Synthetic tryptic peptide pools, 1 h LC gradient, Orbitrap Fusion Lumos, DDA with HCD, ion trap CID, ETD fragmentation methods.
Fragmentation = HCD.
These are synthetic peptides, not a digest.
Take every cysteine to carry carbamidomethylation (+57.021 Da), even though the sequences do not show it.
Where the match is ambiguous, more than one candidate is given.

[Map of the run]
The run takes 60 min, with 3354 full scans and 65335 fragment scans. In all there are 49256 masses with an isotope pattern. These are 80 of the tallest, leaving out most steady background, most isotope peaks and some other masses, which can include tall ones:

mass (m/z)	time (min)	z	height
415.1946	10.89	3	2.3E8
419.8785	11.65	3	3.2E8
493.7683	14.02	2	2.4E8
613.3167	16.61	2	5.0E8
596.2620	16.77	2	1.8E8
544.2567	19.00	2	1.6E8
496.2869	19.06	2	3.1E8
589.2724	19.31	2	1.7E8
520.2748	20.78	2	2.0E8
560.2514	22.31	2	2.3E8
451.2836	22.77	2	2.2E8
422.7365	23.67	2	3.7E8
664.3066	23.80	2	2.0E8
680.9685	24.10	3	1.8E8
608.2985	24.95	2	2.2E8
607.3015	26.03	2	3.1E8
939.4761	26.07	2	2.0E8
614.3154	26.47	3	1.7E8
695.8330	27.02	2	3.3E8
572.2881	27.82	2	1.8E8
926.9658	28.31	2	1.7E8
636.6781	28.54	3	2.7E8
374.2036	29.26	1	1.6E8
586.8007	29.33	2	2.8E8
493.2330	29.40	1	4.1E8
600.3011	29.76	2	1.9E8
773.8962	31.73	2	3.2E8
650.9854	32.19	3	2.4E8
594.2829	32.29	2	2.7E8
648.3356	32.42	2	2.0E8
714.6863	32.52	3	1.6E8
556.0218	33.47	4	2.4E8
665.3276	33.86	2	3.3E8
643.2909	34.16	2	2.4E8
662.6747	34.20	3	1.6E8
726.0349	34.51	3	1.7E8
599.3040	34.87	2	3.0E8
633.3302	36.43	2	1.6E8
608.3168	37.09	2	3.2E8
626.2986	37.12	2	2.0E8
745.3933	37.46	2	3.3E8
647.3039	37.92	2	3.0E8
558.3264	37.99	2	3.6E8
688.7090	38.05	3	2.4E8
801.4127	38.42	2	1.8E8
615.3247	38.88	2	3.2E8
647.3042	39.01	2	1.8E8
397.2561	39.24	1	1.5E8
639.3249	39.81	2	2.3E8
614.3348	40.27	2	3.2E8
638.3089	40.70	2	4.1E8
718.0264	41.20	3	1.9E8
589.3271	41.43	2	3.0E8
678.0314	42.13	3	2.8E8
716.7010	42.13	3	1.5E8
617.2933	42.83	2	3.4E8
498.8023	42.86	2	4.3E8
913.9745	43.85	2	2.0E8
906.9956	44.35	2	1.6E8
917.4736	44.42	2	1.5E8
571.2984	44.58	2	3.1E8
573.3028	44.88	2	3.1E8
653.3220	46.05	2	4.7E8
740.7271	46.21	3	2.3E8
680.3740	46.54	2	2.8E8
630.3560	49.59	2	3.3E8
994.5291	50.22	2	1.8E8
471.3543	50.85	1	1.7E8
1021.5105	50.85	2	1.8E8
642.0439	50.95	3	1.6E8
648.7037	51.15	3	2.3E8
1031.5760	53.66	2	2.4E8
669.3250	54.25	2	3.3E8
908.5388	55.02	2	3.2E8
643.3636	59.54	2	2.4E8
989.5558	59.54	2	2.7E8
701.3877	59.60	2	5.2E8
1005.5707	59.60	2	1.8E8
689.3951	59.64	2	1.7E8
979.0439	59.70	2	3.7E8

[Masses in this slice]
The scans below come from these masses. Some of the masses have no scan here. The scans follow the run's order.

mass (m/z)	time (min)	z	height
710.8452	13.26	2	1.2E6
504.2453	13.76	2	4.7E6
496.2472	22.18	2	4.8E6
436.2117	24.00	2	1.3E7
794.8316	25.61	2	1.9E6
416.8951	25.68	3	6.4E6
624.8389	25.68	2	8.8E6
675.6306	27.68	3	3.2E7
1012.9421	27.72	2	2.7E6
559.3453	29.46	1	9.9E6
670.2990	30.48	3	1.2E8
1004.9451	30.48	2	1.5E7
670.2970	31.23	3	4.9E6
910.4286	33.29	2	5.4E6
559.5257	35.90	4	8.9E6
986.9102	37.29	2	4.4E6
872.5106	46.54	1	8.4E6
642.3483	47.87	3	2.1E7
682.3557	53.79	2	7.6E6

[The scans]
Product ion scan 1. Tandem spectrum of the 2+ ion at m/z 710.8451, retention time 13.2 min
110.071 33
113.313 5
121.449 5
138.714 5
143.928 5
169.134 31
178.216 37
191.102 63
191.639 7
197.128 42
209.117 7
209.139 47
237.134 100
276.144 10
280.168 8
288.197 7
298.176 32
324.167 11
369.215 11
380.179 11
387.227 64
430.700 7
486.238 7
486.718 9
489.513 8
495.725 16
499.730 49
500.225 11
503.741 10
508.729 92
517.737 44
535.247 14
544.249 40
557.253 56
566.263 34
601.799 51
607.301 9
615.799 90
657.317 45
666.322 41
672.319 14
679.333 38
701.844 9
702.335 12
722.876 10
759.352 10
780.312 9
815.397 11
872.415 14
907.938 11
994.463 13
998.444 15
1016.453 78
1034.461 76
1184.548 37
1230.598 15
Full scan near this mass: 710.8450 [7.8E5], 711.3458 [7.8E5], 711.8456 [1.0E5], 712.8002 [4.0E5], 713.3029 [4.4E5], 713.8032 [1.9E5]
Putative IDs:
1) HVSPNHSSSTPVTA: near certain
Annotation: [(237.134, "b2+"), (508.729, "b10-H2O++"), (615.799, "b12++"), (1016.453, "b10-H2O+"), (1034.461, "b10+"), (387.227, "y4+"), (191.102, "y2+"), (557.253, "b11-H2O++"), (209.139, "a2+"), (657.317, "b13-H2O++"), (517.737, "b10++"), (197.128, "int. PV"), (666.322, "b13++"), (1184.548, "y12+"), (566.263, "b11++"), (110.071, "imm(H)"), (298.176, "int. TPV"), (169.134, "int. PV-CO"), (1230.598, "b12+"), (672.319, "b6+"), (702.335, "precursor-NH3++"), (380.179, "b7++"), (324.167, "b3+"), (369.215, "y4-H2O+"), (759.352, "b7+"), (701.844, "precursor-H2O++"), (280.168, "int. TPV-H2O")]

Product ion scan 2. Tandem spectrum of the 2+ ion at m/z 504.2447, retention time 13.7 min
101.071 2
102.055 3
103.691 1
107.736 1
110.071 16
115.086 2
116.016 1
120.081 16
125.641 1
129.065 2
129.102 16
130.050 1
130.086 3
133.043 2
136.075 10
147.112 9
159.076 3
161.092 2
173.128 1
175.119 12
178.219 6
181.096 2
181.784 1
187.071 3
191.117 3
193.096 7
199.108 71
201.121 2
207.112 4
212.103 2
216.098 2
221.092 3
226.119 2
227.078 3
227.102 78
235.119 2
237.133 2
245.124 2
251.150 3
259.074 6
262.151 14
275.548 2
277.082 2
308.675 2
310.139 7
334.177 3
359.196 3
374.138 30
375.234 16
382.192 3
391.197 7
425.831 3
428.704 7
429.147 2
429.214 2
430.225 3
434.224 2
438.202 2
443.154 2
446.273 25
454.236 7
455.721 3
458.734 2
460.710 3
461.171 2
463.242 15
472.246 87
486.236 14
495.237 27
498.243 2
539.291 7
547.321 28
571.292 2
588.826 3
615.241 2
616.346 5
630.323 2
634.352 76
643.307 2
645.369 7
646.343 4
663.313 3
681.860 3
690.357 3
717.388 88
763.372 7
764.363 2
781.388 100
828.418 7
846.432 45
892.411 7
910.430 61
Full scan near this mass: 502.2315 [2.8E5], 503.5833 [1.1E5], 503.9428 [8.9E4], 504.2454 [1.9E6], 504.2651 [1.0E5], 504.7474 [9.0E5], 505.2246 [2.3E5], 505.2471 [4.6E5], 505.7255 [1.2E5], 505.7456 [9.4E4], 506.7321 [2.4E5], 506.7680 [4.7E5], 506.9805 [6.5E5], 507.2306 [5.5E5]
Putative IDs:
1) PEM[+15.9949]STALSR: near certain
Annotation: [(781.388, "y7+"), (717.388, "y7-CH4SO+"), (472.246, "precursor-CH4SO++"), (227.102, "b2+"), (634.352, "y6+"), (199.108, "a2+"), (910.430, "y8+"), (846.432, "y8-CH4SO+"), (374.138, "b3+"), (547.321, "y5+"), (495.237, "precursor-H2O++"), (446.273, "y4+"), (375.234, "y3+"), (262.151, "y2+"), (175.119, "y1+"), (391.197, "y7++"), (310.139, "b3-CH4SO+"), (763.372, "y7-H2O+"), (259.074, "int. EM[+15.9949]-H2O"), (616.346, "y6-H2O+"), (382.192, "y7-H2O++"), (102.055, "imm(E)"), (455.721, "y8++"), (359.196, "y7-CH4SO++"), (615.241, "b6-H2O+"), (764.363, "y7-NH3+"), (461.171, "b4+"), (201.121, "int. LS"), (245.124, "y2-NH3+"), (277.082, "int. EM[+15.9949]"), (308.675, "y6-H2O++"), (173.128, "int. LS-CO")]

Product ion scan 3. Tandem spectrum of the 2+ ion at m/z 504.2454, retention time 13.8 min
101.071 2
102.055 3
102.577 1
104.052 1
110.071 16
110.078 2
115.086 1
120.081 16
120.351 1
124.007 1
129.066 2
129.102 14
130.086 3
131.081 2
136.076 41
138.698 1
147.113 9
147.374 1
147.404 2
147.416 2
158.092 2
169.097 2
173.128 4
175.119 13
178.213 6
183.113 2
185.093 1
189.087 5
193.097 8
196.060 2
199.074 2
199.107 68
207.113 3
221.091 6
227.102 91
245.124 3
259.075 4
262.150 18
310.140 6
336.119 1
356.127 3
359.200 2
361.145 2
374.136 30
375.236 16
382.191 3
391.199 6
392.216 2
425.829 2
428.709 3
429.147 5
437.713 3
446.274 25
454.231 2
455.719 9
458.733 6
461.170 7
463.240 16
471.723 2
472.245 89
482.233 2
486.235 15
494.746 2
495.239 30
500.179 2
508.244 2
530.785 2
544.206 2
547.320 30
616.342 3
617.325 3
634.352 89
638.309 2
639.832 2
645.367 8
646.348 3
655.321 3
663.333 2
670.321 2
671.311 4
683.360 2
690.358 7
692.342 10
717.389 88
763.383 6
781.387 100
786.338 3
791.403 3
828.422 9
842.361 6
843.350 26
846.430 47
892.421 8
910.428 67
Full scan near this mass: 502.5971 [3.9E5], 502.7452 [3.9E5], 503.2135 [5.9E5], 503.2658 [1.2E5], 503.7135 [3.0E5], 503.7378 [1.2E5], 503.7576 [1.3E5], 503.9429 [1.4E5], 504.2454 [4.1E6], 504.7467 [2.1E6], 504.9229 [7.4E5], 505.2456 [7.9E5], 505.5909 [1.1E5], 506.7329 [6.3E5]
The same precursor as scan 2 and at about the same time. The peaks in common include scan 2's y3+, y4+, y5+, y6+, y7+, y7++, y8+ and y8++.
Putative IDs:
1) PEM[+15.9949]STALSR: near certain
Annotation: [(781.387, "y7+"), (227.102, "b2+"), (634.352, "y6+"), (472.245, "precursor-CH4SO++"), (717.389, "y7-CH4SO+"), (199.107, "a2+"), (910.428, "y8+"), (846.430, "y8-CH4SO+"), (374.136, "b3+"), (547.320, "y5+"), (495.239, "precursor-H2O++"), (446.274, "y4+"), (262.150, "y2+"), (375.236, "y3+"), (175.119, "y1+"), (455.719, "y8++"), (892.421, "y8-H2O+"), (461.170, "b4+"), (310.140, "b3-CH4SO+"), (763.383, "y7-H2O+"), (391.199, "y7++"), (189.087, "int. ST"), (616.342, "y6-H2O+"), (245.124, "y2-NH3+"), (102.055, "imm(E)"), (382.191, "y7-H2O++"), (356.127, "b3-H2O+"), (617.325, "y6-NH3+"), (359.200, "y7-CH4SO++"), (544.206, "b5-H2O+"), (158.092, "y1-NH3+"), (336.119, "int. M[+15.9949]ST"), (104.052, "imm(M)")]

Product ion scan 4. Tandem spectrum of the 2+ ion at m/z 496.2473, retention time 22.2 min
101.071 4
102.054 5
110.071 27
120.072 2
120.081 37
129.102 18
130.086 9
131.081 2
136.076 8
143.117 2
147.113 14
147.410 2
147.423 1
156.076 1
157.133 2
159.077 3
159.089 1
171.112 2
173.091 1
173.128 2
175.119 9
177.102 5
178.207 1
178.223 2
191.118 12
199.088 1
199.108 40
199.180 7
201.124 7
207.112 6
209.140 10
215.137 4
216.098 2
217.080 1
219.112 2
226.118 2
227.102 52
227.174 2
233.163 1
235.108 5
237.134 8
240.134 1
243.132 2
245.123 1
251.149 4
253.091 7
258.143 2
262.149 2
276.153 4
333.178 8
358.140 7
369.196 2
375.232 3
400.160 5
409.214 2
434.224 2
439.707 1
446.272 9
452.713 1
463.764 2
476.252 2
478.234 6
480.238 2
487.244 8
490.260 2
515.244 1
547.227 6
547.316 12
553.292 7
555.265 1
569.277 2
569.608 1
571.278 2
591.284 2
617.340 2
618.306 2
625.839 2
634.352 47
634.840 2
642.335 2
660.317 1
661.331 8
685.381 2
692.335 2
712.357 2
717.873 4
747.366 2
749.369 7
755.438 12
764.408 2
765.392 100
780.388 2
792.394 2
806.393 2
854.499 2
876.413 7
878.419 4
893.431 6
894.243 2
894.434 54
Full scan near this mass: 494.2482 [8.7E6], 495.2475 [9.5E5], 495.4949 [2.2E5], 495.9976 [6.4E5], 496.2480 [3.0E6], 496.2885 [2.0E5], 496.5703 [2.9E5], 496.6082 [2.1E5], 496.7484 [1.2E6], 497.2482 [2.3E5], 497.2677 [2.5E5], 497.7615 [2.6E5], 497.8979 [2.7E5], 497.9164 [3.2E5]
Against scan 2, the neutral mass is about 15.99 Da lighter. Shared peaks include that scan's b2+, y1+, y2+, y3+, y4+, y5+ and y6+. Shifted by that mass: that scan's b3+ to 358.140, y7+ to 765.392, y8+ to 894.434.
Putative IDs:
1) PEMSTALSR: near certain
Annotation: [(765.392, "y7+"), (894.434, "y8+"), (227.102, "b2+"), (634.352, "y6+"), (199.108, "a2+"), (547.316, "y5+"), (446.272, "y4+"), (175.119, "y1+"), (487.244, "precursor-H2O++"), (201.124, "int. LS"), (876.413, "y8-H2O+"), (358.140, "b3+"), (102.054, "imm(E)"), (375.232, "y3+"), (262.149, "y2+"), (173.128, "int. LS-CO"), (173.091, "int. TA"), (245.123, "y2-NH3+")]

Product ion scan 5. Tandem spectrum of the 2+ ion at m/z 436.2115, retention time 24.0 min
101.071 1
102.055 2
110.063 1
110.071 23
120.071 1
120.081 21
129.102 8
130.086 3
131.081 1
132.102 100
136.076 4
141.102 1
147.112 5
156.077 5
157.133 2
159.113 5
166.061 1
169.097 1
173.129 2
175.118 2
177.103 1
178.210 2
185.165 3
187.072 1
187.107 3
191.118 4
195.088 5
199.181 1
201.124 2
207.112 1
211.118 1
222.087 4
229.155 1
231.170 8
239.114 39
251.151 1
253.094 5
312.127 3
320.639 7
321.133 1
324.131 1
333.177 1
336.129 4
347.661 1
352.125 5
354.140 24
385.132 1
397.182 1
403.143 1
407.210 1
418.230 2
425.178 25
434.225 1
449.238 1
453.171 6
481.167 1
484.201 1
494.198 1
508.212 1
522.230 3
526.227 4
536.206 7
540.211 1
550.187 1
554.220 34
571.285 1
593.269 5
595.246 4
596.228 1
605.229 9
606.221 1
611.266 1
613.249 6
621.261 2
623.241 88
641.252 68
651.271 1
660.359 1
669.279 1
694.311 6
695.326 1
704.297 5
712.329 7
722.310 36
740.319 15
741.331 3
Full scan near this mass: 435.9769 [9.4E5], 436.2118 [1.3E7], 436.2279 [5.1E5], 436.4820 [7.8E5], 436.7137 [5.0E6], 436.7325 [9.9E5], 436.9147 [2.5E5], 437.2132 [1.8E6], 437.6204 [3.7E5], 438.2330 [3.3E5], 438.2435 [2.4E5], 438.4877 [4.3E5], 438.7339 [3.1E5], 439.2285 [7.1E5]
Putative IDs:
1) THDAESVL: near certain
Annotation: [(132.102, "y1+"), (623.241, "b6-H2O+"), (641.252, "b6+"), (239.114, "b2+"), (722.310, "b7-H2O+"), (554.220, "b5+"), (425.178, "b4+"), (354.140, "b3+"), (110.071, "imm(H)"), (740.319, "b7+"), (231.170, "y2+"), (712.329, "a7+"), (536.206, "b5-H2O+"), (453.171, "int. HDAE"), (613.249, "a6+"), (253.094, "int. HD"), (159.113, "int. SV-CO"), (336.129, "b3-H2O+"), (526.227, "a5+"), (312.127, "b6-H2O++"), (187.107, "int. SV"), (741.331, "b7+ 13C"), (102.055, "imm(E)"), (324.131, "int. HDA"), (321.133, "b6++"), (403.143, "int. DAES"), (211.118, "a2+"), (187.072, "int. DA"), (397.182, "a4+"), (169.097, "int. SV-H2O")]

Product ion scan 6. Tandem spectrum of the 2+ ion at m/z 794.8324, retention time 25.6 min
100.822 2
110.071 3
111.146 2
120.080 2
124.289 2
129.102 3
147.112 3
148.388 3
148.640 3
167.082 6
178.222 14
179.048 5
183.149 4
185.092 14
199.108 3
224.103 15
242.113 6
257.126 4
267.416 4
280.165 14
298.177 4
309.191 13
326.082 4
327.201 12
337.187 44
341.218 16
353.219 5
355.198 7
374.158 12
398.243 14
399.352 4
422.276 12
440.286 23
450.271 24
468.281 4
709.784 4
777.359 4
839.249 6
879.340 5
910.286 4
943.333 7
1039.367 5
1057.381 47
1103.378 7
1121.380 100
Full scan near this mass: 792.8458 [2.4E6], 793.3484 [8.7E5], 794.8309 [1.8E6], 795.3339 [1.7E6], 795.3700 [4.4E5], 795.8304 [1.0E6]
Putative IDs:
1) LGPSIPNAHSCEM[+15.9949]C: near certain
Annotation: [(1121.380, "y9+"), (1057.381, "y9-CH4SO+"), (337.187, "b4-H2O+"), (450.271, "b5-H2O+"), (440.286, "a5+"), (224.103, "int. GPS-H2O"), (280.165, "int. PSI-H2O"), (185.092, "int. PS"), (327.201, "a4+"), (355.198, "b4+"), (1103.378, "y9-H2O+"), (839.249, "y6+"), (167.082, "int. PS-H2O"), (242.113, "int. GPS"), (179.048, "y1+"), (910.286, "y7+"), (326.082, "y2+"), (298.177, "int. PSI"), (709.784, "y12++"), (468.281, "b5+"), (110.071, "imm(H)")]

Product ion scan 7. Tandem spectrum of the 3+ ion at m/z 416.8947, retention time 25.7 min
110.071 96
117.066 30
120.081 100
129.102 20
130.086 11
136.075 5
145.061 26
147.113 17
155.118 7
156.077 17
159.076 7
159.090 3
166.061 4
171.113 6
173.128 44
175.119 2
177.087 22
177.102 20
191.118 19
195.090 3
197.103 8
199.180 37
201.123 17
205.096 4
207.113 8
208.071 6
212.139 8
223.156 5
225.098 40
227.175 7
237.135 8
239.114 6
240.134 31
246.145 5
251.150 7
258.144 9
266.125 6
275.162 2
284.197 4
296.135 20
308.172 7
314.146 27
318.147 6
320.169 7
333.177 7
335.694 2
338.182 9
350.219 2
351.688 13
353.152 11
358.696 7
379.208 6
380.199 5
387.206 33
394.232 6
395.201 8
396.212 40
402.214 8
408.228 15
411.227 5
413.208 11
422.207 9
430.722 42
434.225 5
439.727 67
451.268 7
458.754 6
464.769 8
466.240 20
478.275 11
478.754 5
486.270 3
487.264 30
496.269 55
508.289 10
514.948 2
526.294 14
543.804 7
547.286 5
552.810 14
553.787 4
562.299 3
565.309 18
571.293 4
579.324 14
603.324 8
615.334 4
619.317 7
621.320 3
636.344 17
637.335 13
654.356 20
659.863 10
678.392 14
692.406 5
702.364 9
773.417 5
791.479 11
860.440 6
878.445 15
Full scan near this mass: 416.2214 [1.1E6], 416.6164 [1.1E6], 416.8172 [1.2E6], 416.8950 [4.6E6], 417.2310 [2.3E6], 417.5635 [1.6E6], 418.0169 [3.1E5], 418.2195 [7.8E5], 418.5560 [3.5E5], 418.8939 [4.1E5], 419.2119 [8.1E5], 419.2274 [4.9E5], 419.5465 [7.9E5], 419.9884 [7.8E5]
Putative IDs:
1) GSLISHQLVHTG: near certain
Annotation: [(110.071, "imm(H)"), (439.727, "y8++"), (496.269, "y9++"), (173.128, "int. SL-CO"), (430.722, "y8-H2O++"), (225.098, "int. SH"), (396.212, "y7++"), (199.180, "int. LI-CO"), (387.206, "y7-H2O++"), (240.134, "b3-H2O+"), (117.066, "a2+"), (487.264, "y9-H2O++"), (314.146, "y3+"), (145.061, "b2+"), (177.087, "y2+"), (296.135, "y3-H2O+"), (654.356, "y6+"), (466.240, "int. ISHQ"), (201.123, "int. SL"), (636.344, "y6-H2O+"), (878.445, "y8+"), (552.810, "y10++"), (526.294, "y5+"), (637.335, "y6-NH3+"), (353.152, "int. SHQ"), (478.275, "int. HQLV"), (508.289, "y5-H2O+"), (338.182, "int. ISH"), (258.144, "b3+"), (395.201, "y4-H2O+"), (237.135, "int. VH"), (207.113, "y4++"), (197.103, "int. SH-CO"), (543.804, "y10-H2O++"), (320.169, "int. ISH-H2O"), (159.076, "y2-H2O+"), (227.175, "int. LI"), (451.268, "int. LISH"), (266.125, "int. HQ"), (860.440, "y8-H2O+"), (379.208, "int. HQL"), (239.114, "int. HT"), (350.219, "int. LVH")]

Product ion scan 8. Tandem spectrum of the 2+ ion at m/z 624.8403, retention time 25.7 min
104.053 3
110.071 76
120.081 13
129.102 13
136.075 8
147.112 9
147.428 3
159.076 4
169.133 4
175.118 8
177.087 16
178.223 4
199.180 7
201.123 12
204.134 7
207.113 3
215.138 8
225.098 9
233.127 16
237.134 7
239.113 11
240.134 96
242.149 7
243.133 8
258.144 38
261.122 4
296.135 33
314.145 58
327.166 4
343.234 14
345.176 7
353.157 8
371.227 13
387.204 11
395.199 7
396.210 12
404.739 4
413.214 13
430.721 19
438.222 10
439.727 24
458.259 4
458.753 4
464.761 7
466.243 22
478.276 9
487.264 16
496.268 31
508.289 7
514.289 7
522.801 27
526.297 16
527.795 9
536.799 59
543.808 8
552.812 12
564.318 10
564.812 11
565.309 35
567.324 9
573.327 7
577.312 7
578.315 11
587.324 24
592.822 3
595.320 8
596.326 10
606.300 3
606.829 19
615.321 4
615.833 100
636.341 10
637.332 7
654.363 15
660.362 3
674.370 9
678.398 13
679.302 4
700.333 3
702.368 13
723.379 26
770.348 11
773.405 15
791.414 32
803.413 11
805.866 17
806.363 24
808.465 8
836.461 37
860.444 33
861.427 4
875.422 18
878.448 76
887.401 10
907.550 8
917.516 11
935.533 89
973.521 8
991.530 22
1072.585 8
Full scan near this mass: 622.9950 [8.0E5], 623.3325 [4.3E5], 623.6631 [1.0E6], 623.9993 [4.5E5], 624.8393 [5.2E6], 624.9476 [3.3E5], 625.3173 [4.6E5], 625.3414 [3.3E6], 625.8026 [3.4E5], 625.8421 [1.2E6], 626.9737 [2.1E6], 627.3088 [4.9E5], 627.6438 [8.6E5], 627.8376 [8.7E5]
Same neutral mass as scan 7, at another charge and at about the same time. Shared peaks include scan 7's y3+, y5+, y6+, y7++, y8+, y8++, y9++ and y10++.
Putative IDs:
1) GSLISHQLVHTG: near certain
Annotation: [(615.833, "precursor-H2O++"), (240.134, "b3-H2O+"), (935.533, "b9+"), (110.071, "imm(H)"), (878.448, "y8+"), (536.799, "b10++"), (314.145, "y3+"), (258.144, "b3+"), (836.461, "b8+"), (860.444, "y8-H2O+"), (296.135, "y3-H2O+"), (791.414, "y7+"), (496.268, "y9++"), (723.379, "b7+"), (587.324, "b11++"), (439.727, "y8++"), (466.243, "int. ISHQ"), (991.530, "y9+"), (430.721, "y8-H2O++"), (177.087, "y2+"), (526.297, "y5+"), (487.264, "y9-H2O++"), (654.363, "y6+"), (773.405, "y7-H2O+"), (343.234, "a4+"), (371.227, "b4+"), (413.214, "y4+"), (552.812, "y10++"), (396.210, "y7++"), (201.123, "int. SL"), (578.315, "b11-H2O++"), (387.204, "y7-H2O++"), (239.113, "int. HT"), (917.516, "b9-H2O+"), (596.326, "y11++"), (636.341, "y6-H2O+"), (478.276, "int. HQLV"), (567.324, "a6+"), (527.795, "b10-H2O++"), (225.098, "int. SH"), (543.808, "y10-H2O++"), (1072.585, "b10+"), (353.157, "int. SHQ"), (595.320, "b6+"), (808.465, "a8+"), (973.521, "y9-H2O+"), (637.332, "y6-NH3+"), (237.134, "int. VH"), (577.312, "b6-H2O+"), (395.199, "y4-H2O+"), (508.289, "y5-H2O+"), (242.149, "int. QL"), (159.076, "y2-H2O+"), (861.427, "y8-NH3+"), (458.259, "b5+")]

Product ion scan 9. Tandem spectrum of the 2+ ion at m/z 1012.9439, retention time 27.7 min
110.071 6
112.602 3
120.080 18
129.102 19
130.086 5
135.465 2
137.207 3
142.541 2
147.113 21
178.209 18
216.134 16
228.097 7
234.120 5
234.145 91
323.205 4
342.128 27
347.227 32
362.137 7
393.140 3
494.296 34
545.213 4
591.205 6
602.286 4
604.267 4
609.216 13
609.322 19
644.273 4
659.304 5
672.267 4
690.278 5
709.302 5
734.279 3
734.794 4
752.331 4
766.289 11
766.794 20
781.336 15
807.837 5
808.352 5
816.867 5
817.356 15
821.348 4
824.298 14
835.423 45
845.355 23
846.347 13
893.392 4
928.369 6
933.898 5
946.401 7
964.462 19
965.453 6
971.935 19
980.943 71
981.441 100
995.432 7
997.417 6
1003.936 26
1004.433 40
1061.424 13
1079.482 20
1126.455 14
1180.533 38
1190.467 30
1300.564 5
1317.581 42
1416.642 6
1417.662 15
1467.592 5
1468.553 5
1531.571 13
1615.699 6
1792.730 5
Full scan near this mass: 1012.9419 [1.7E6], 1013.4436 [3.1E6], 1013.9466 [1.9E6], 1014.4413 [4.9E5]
Putative IDs:
1) ASSM[+15.9949]SEVHTDEPEDFISK: near certain
Annotation: [(981.441, "precursor-CH4SO++ 13C"), (234.145, "y2+"), (980.943, "precursor-CH4SO++"), (835.423, "y7+"), (1317.581, "y11+"), (1004.433, "precursor-NH3++"), (1180.533, "y10+"), (494.296, "y4+"), (347.227, "y3+"), (1190.467, "b11+"), (342.128, "int. DEP"), (1003.936, "precursor-H2O++"), (845.355, "b8+"), (147.113, "y1+"), (1079.482, "y9+"), (766.794, "b14++ 13C"), (609.322, "y5+"), (964.462, "y8+"), (129.102, "y1-H2O+"), (120.080, "imm(F)"), (216.134, "y2-H2O+"), (817.356, "a8+"), (781.336, "b8-CH4SO+"), (1126.455, "b11-CH4SO+"), (1531.571, "b14+"), (846.347, "b8+ 13C"), (1061.424, "b10+"), (609.216, "b6+"), (766.289, "b14++"), (228.097, "b3-H2O+"), (946.401, "b9+"), (997.417, "b10-CH4SO+"), (1416.642, "y12+"), (1615.699, "y14-NH3+"), (591.205, "b6-H2O+"), (928.369, "b9-H2O+"), (110.071, "imm(H)"), (965.453, "y8+ 13C"), (690.278, "b7-H2O+"), (807.837, "y14-H2O++"), (816.867, "y14++"), (130.086, "y1-NH3+"), (1467.592, "b14-CH4SO+"), (659.304, "y11++"), (1300.564, "y11-NH3+"), (808.352, "y14-NH3++"), (933.898, "y16++"), (602.286, "int. PEDFI"), (545.213, "b6-CH4SO+"), (644.273, "b12++"), (393.140, "b4+")]

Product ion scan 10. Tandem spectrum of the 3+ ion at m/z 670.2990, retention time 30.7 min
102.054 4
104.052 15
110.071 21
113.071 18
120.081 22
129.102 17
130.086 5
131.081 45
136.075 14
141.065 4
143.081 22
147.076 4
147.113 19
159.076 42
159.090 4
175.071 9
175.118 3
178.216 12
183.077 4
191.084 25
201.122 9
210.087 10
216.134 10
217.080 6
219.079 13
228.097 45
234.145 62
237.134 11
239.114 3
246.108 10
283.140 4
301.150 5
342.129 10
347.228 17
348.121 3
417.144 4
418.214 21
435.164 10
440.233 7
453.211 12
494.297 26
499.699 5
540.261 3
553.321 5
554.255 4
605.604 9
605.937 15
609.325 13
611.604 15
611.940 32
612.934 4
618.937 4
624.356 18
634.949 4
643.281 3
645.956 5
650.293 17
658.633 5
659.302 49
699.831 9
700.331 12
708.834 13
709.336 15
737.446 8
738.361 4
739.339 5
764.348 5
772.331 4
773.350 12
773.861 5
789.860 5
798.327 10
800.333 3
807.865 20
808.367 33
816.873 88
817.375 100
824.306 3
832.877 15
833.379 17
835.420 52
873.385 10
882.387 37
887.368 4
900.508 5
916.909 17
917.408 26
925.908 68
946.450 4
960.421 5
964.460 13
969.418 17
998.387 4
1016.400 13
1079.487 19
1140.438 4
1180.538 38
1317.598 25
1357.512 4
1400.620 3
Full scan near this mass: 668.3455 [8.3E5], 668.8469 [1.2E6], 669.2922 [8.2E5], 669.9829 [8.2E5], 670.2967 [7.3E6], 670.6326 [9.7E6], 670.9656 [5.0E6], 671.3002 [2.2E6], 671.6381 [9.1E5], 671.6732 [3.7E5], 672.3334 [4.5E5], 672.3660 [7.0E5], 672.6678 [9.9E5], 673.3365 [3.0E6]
Relative to scan 9, this peptide measures about 16.00 Da lighter. Shared peaks include that scan's y5+, y7+, y8+, y9+, y10+, y11+, y11++ and y14++. Moved by the same mass, divided by the ion's charge: that scan's y16++ to 925.908.
Putative IDs:
1) ASSMSEVHTDEPEDFISK: near certain
Annotation: [(817.375, "y14++ 13C"), (816.873, "y14++"), (925.908, "y16++"), (234.145, "y2+"), (835.420, "y7+"), (659.302, "y11++"), (228.097, "b3-H2O+"), (131.081, "a2+"), (159.076, "b2+"), (1180.538, "y10+"), (882.387, "y15++"), (808.367, "y14-NH3++"), (917.408, "y16-H2O++ 13C"), (494.297, "y4+"), (1317.598, "y11+"), (191.084, "int. SM-CO"), (120.081, "imm(F)"), (418.214, "y7++"), (110.071, "imm(H)"), (807.865, "y14-H2O++"), (147.113, "y1+"), (1079.487, "y9+"), (129.102, "y1-H2O+"), (650.293, "y11-H2O++"), (969.418, "y17++"), (347.228, "y3+"), (916.909, "y16-H2O++"), (709.336, "y12++ 13C"), (104.052, "imm(M)"), (219.079, "int. SM"), (609.325, "y5+"), (964.460, "y8+"), (708.834, "y12++"), (453.211, "int. SEVH"), (700.331, "y12-H2O++ 13C"), (773.350, "y13++"), (237.134, "int. VH"), (873.385, "y15-H2O++"), (342.129, "int. DEP"), (216.134, "y2-H2O+"), (246.108, "b3+"), (699.831, "y12-H2O++"), (175.071, "int. SS"), (201.122, "int. IS"), (217.080, "int. SE"), (960.421, "y17-H2O++"), (764.348, "y13-H2O++"), (773.861, "y13++ 13C"), (130.086, "y1-NH3+"), (147.076, "int. SS-CO"), (141.065, "b2-H2O+"), (946.450, "y8-H2O+"), (738.361, "y6+"), (102.054, "imm(E)"), (348.121, "int. MSE"), (239.114, "int. HT")]

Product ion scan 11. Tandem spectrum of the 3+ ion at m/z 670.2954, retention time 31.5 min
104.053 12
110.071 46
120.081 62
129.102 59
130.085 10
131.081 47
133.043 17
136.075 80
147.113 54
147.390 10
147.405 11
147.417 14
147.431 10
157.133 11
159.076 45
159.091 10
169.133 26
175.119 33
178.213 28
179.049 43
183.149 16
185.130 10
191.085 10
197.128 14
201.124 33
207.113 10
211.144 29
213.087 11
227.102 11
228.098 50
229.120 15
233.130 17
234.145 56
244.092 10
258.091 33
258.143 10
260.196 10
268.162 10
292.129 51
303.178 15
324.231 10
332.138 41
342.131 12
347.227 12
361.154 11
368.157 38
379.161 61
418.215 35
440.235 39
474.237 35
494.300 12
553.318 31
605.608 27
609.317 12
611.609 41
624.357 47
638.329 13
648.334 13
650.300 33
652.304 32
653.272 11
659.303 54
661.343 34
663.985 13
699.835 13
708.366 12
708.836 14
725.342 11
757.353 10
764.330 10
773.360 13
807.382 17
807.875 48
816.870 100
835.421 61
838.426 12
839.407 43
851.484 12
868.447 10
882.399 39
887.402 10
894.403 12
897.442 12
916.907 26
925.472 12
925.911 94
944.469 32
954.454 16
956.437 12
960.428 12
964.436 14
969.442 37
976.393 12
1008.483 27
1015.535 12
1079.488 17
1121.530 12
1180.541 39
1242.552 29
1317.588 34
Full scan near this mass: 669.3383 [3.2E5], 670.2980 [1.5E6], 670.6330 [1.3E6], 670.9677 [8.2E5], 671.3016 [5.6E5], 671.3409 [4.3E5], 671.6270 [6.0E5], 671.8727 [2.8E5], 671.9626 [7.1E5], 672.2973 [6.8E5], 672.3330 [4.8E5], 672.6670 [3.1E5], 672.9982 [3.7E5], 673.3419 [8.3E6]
The same precursor as scan 10. The peaks in common include scan 10's y10+, y11+, y11++, y12++, y13++, y14++, y15++ and y16++.
Putative IDs:
1) ASSMSEVHTDEPEDFISK: very likely
Annotation: [(816.870, "y14++"), (925.911, "y16++"), (120.081, "imm(F)"), (835.421, "y7+"), (129.102, "y1-H2O+"), (234.145, "y2+"), (147.113, "y1+"), (659.303, "y11++"), (228.098, "b3-H2O+"), (807.875, "y14-H2O++"), (131.081, "a2+"), (110.071, "imm(H)"), (159.076, "b2+"), (882.399, "y15++"), (1180.541, "y10+"), (969.442, "y17++"), (418.215, "y7++"), (1317.588, "y11+"), (650.300, "y11-H2O++"), (201.124, "int. IS"), (916.907, "y16-H2O++"), (1079.488, "y9+"), (229.120, "int. EV"), (708.836, "y12++"), (699.835, "y12-H2O++"), (773.360, "y13++"), (104.053, "imm(M)"), (494.300, "y4+"), (609.317, "y5+"), (960.428, "y17-H2O++"), (342.131, "int. DEP"), (347.227, "y3+"), (227.102, "int. EP"), (130.085, "y1-NH3+")]

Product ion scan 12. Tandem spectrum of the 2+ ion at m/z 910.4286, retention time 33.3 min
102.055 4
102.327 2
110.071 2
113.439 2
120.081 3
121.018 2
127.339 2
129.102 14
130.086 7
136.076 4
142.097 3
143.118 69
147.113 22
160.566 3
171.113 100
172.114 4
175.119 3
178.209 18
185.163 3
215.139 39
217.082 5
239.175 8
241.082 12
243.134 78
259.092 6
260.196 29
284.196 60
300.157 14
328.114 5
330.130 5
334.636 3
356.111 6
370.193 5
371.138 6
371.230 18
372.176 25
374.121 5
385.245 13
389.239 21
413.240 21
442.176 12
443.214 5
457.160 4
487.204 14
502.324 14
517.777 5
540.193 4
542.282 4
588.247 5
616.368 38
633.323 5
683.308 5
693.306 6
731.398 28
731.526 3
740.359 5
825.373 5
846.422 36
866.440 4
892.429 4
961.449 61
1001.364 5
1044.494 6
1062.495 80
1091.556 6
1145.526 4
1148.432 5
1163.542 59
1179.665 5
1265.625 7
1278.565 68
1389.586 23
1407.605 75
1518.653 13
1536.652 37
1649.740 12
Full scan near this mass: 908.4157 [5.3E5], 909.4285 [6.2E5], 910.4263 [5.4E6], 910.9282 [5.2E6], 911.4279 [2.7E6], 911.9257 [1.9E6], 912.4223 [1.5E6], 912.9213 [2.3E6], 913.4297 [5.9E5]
Putative IDs:
1) AVLEEDTTDDDNLELK: near certain
Annotation: [(171.113, "b2+"), (1062.495, "y9+"), (243.134, "int. LE"), (1407.605, "y12+"), (143.118, "a2+"), (1278.565, "y11+"), (961.449, "y8+"), (284.196, "b3+"), (1163.542, "y10+"), (215.139, "int. LE-CO"), (616.368, "y5+"), (1536.652, "y13+"), (846.422, "y7+"), (260.196, "y2+"), (731.398, "y6+"), (372.176, "int. LEE"), (147.113, "y1+"), (389.239, "y3+"), (413.240, "b4+"), (371.230, "y3-H2O+"), (129.102, "y1-H2O+"), (502.324, "y4+"), (487.204, "int. LEED"), (1518.653, "y13-H2O+"), (385.245, "a4+"), (241.082, "int. EE-H2O"), (1649.740, "y14+"), (130.086, "y1-NH3+"), (1044.494, "y9-H2O+"), (259.092, "int. EE"), (356.111, "int. EED-H2O"), (217.082, "int. DT"), (825.373, "y14++"), (374.121, "int. EED"), (542.282, "b5+"), (102.055, "imm(E)"), (1145.526, "y10-H2O+"), (172.114, "b2+ 13C")]

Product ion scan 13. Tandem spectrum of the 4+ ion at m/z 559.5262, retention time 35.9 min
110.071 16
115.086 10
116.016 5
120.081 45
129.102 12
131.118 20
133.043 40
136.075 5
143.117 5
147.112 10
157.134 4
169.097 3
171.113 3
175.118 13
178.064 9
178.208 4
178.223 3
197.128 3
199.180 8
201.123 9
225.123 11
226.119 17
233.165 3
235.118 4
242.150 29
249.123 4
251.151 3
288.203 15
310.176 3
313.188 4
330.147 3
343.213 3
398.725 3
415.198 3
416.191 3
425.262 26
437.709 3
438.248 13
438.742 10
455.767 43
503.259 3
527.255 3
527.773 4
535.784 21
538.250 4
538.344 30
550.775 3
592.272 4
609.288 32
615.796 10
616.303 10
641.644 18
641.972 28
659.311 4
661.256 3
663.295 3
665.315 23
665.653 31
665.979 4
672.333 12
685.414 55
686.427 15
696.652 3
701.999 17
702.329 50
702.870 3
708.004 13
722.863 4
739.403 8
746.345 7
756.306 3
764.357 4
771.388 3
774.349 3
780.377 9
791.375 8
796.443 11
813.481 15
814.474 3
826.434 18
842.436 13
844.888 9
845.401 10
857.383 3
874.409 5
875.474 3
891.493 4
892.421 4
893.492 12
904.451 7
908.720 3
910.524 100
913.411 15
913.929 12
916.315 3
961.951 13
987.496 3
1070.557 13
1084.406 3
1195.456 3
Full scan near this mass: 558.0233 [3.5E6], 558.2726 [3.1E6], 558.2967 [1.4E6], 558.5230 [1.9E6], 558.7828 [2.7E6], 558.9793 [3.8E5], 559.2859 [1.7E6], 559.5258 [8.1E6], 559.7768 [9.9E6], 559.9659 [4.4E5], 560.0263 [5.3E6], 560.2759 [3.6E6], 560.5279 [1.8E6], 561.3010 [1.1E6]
Putative IDs:
1) IQAPHEDLTCCPQRFLHL: very likely
Annotation: [(910.524, "y7+"), (685.414, "y5+"), (120.081, "imm(F)"), (455.767, "y7++"), (133.043, "imm(C(cam))"), (609.288, "y14+++"), (665.653, "y16+++ 13C"), (242.150, "b2+"), (641.972, "y15+++ 13C"), (665.315, "y16+++"), (535.784, "y8++"), (641.644, "y15+++"), (226.119, "int. PQ"), (701.999, "b17+++"), (110.071, "imm(H)"), (686.427, "y5+ 13C"), (813.481, "y6+"), (961.951, "y15++"), (708.004, "y17+++"), (1070.557, "y8+"), (893.492, "y7-NH3+"), (796.443, "y6-NH3+"), (225.123, "b2-NH3+"), (616.303, "y9++ 13C"), (615.796, "y9++"), (845.401, "y13++ 13C"), (844.888, "y13++"), (780.377, "y12++"), (791.375, "b7+"), (904.451, "b8+"), (235.118, "int. PH"), (592.272, "int. PHEDL"), (665.979, "y16+++ 13C2"), (313.188, "b3+"), (659.311, "b6-NH3+"), (722.863, "y11++"), (169.097, "int. AP"), (814.474, "y6+ 13C"), (987.496, "b9-H2O+"), (663.295, "b11++"), (251.151, "y2-H2O+"), (503.259, "b9++"), (343.213, "y5++"), (398.725, "y6-NH3++"), (774.349, "b7-NH3+")]

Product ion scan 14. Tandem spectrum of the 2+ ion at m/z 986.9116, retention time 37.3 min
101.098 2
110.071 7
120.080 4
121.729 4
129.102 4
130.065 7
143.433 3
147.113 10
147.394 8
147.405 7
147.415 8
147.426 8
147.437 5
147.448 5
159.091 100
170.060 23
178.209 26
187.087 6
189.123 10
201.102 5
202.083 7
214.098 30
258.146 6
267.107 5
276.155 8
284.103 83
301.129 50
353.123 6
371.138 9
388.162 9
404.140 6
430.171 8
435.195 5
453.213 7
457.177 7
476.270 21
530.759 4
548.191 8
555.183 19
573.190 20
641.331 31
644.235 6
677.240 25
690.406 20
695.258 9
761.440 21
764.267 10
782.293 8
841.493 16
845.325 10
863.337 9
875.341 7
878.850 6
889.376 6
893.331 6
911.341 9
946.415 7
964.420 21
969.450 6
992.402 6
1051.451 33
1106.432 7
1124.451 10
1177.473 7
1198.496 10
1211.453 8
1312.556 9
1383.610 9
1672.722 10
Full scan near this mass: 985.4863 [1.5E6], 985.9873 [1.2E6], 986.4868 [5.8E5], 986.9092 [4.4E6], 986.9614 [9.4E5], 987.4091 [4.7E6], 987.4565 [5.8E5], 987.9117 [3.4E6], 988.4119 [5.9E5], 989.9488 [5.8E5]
Putative IDs:
1) WNSSDANFSCYHESVLG: near certain
Annotation: [(159.091, "imm(W)"), (284.103, "b2-NH3+"), (301.129, "b2+"), (1051.451, "y9+"), (641.331, "y6+"), (964.420, "y8+"), (573.190, "b5-NH3+"), (1198.496, "y10+"), (189.123, "y2+"), (1672.722, "y15+"), (1312.556, "y11+"), (1383.610, "y12+"), (371.138, "b3-NH3+"), (388.162, "b3+"), (430.171, "int. YHE"), (548.191, "int. SCYH"), (946.415, "y8-H2O+"), (453.213, "int. HESV"), (110.071, "imm(H)"), (202.083, "int. NS"), (457.177, "b4-H2O+"), (404.140, "int. NSSD"), (644.235, "b6-NH3+"), (267.107, "int. HE"), (120.080, "imm(F)")]

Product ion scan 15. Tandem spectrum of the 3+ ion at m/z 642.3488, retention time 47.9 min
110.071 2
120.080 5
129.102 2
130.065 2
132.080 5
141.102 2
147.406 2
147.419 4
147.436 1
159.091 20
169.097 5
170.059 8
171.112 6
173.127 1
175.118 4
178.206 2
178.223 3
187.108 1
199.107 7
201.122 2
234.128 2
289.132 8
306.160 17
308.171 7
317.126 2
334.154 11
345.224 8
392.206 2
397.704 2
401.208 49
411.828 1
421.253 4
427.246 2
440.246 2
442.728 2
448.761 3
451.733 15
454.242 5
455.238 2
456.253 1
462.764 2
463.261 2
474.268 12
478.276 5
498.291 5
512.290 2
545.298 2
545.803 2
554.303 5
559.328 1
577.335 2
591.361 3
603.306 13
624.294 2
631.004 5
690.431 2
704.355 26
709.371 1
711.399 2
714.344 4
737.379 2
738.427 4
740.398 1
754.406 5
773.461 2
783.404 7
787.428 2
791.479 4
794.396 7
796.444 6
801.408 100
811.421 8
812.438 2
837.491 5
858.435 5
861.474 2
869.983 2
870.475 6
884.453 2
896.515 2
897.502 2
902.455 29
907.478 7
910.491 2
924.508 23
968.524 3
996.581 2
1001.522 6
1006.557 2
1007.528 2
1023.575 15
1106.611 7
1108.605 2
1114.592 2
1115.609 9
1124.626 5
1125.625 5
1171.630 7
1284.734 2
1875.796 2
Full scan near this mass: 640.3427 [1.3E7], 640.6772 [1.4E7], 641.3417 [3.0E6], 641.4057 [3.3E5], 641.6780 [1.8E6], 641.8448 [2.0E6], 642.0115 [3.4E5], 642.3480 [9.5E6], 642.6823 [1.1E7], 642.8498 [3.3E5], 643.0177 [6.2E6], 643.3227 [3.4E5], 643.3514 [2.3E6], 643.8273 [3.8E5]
Putative IDs:
1) WFLGHLGLVTPTEEGLR: near certain
Annotation: [(801.408, "y7+"), (401.208, "y7++"), (902.455, "y8+"), (704.355, "y6+"), (924.508, "b8+"), (159.091, "imm(W)"), (306.160, "a2+"), (1023.575, "b9+"), (451.733, "y8++"), (603.306, "y5+"), (474.268, "y4+"), (334.154, "b2+"), (345.224, "y3+"), (811.421, "b7+"), (199.107, "int. TP"), (1106.611, "b10-H2O+"), (783.404, "y7-H2O+"), (1171.630, "y11+"), (308.171, "int. LGH"), (1001.522, "y9+"), (796.444, "y15++"), (171.112, "int. LG"), (120.080, "imm(F)"), (1125.625, "b10+ 13C"), (1124.626, "b10+"), (754.406, "b6+"), (421.253, "int. LGHL"), (175.118, "y1+"), (896.515, "a8+"), (110.071, "imm(H)"), (201.122, "int. VT"), (812.438, "b7+ 13C"), (869.983, "y16++"), (392.206, "y7-H2O++"), (512.290, "b9++"), (861.474, "y16-NH3++"), (884.453, "y8-H2O+"), (1114.592, "y10+"), (1284.734, "y12+"), (442.728, "y8-H2O++"), (787.428, "y15-H2O++"), (711.399, "y13++"), (462.764, "b8++"), (455.238, "int. FLGH"), (456.253, "y4-H2O+"), (173.127, "int. VT-CO")]

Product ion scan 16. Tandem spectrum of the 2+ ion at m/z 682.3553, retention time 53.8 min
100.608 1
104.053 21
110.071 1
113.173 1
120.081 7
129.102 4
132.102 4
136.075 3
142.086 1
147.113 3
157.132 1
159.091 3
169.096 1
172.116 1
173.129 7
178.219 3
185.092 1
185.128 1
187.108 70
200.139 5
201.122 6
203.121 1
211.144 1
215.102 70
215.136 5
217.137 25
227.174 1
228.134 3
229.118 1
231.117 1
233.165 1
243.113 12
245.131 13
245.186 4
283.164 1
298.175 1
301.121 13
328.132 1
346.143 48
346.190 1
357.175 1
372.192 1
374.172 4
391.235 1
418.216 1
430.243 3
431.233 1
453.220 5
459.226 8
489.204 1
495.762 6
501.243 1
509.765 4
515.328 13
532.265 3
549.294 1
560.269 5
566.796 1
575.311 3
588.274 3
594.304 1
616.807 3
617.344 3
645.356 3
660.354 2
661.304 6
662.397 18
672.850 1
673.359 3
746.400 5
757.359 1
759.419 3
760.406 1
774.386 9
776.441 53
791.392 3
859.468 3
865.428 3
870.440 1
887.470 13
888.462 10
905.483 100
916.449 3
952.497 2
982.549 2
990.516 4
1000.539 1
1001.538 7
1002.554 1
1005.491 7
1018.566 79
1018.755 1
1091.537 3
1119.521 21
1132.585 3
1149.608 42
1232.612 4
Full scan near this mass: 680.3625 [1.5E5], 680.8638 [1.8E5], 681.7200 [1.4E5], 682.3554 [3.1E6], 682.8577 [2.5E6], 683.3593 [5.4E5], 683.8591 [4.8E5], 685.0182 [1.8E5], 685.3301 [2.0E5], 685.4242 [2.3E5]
Putative IDs:
1) DVMLENFRNLL: near certain
Annotation: [(905.483, "y7+"), (1018.566, "y8+"), (187.108, "a2+"), (215.102, "b2+"), (776.441, "y6+"), (346.143, "b3+"), (1149.608, "y9+"), (217.137, "int. ML-CO"), (1119.521, "b9+"), (104.053, "imm(M)"), (662.397, "y5+"), (515.328, "y4+"), (887.470, "y7-H2O+"), (245.131, "int. ML"), (888.462, "y7-NH3+"), (459.226, "b4+"), (1001.538, "y8-NH3+"), (1005.491, "b8+"), (120.081, "imm(F)"), (200.139, "int. NL-CO"), (560.269, "b9++"), (245.186, "y2+"), (1232.612, "b10+"), (374.172, "int. MLE"), (132.102, "y1+"), (588.274, "b5+"), (759.419, "y6-NH3+"), (1132.585, "y9-NH3+"), (228.134, "int. NL"), (575.311, "y9++"), (1091.537, "a9+"), (532.265, "int. NFRN"), (616.807, "b10++"), (357.175, "int. LEN"), (418.216, "int. NFR"), (231.117, "int. VM"), (203.121, "int. VM-CO"), (1002.554, "y8-NH3+ 13C"), (328.132, "b3-H2O+"), (227.174, "y2-H2O+"), (566.796, "y9-NH3++"), (431.233, "a4+")]

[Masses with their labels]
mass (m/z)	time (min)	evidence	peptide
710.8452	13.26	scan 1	HVSPNHSSSTPVTA
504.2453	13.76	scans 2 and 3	PEM[+15.9949]STALSR
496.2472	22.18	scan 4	PEMSTALSR
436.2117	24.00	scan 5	THDAESVL
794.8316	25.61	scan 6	LGPSIPNAHSCEM[+15.9949]C
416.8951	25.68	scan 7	GSLISHQLVHTG
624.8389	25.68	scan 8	GSLISHQLVHTG
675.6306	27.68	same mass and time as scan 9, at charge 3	ASSM[+15.9949]SEVHTDEPEDFISK
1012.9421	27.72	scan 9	ASSM[+15.9949]SEVHTDEPEDFISK
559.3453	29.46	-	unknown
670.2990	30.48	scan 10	ASSMSEVHTDEPEDFISK
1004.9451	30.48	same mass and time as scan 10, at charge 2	ASSMSEVHTDEPEDFISK
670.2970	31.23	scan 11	ASSMSEVHTDEPEDFISK
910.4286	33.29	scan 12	AVLEEDTTDDDNLELK
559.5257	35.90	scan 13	IQAPHEDLTCCPQRFLHL
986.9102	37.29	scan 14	WNSSDANFSCYHESVLG
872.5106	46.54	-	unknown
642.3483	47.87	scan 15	WFLGHLGLVTPTEEGLR
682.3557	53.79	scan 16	DVMLENFRNLL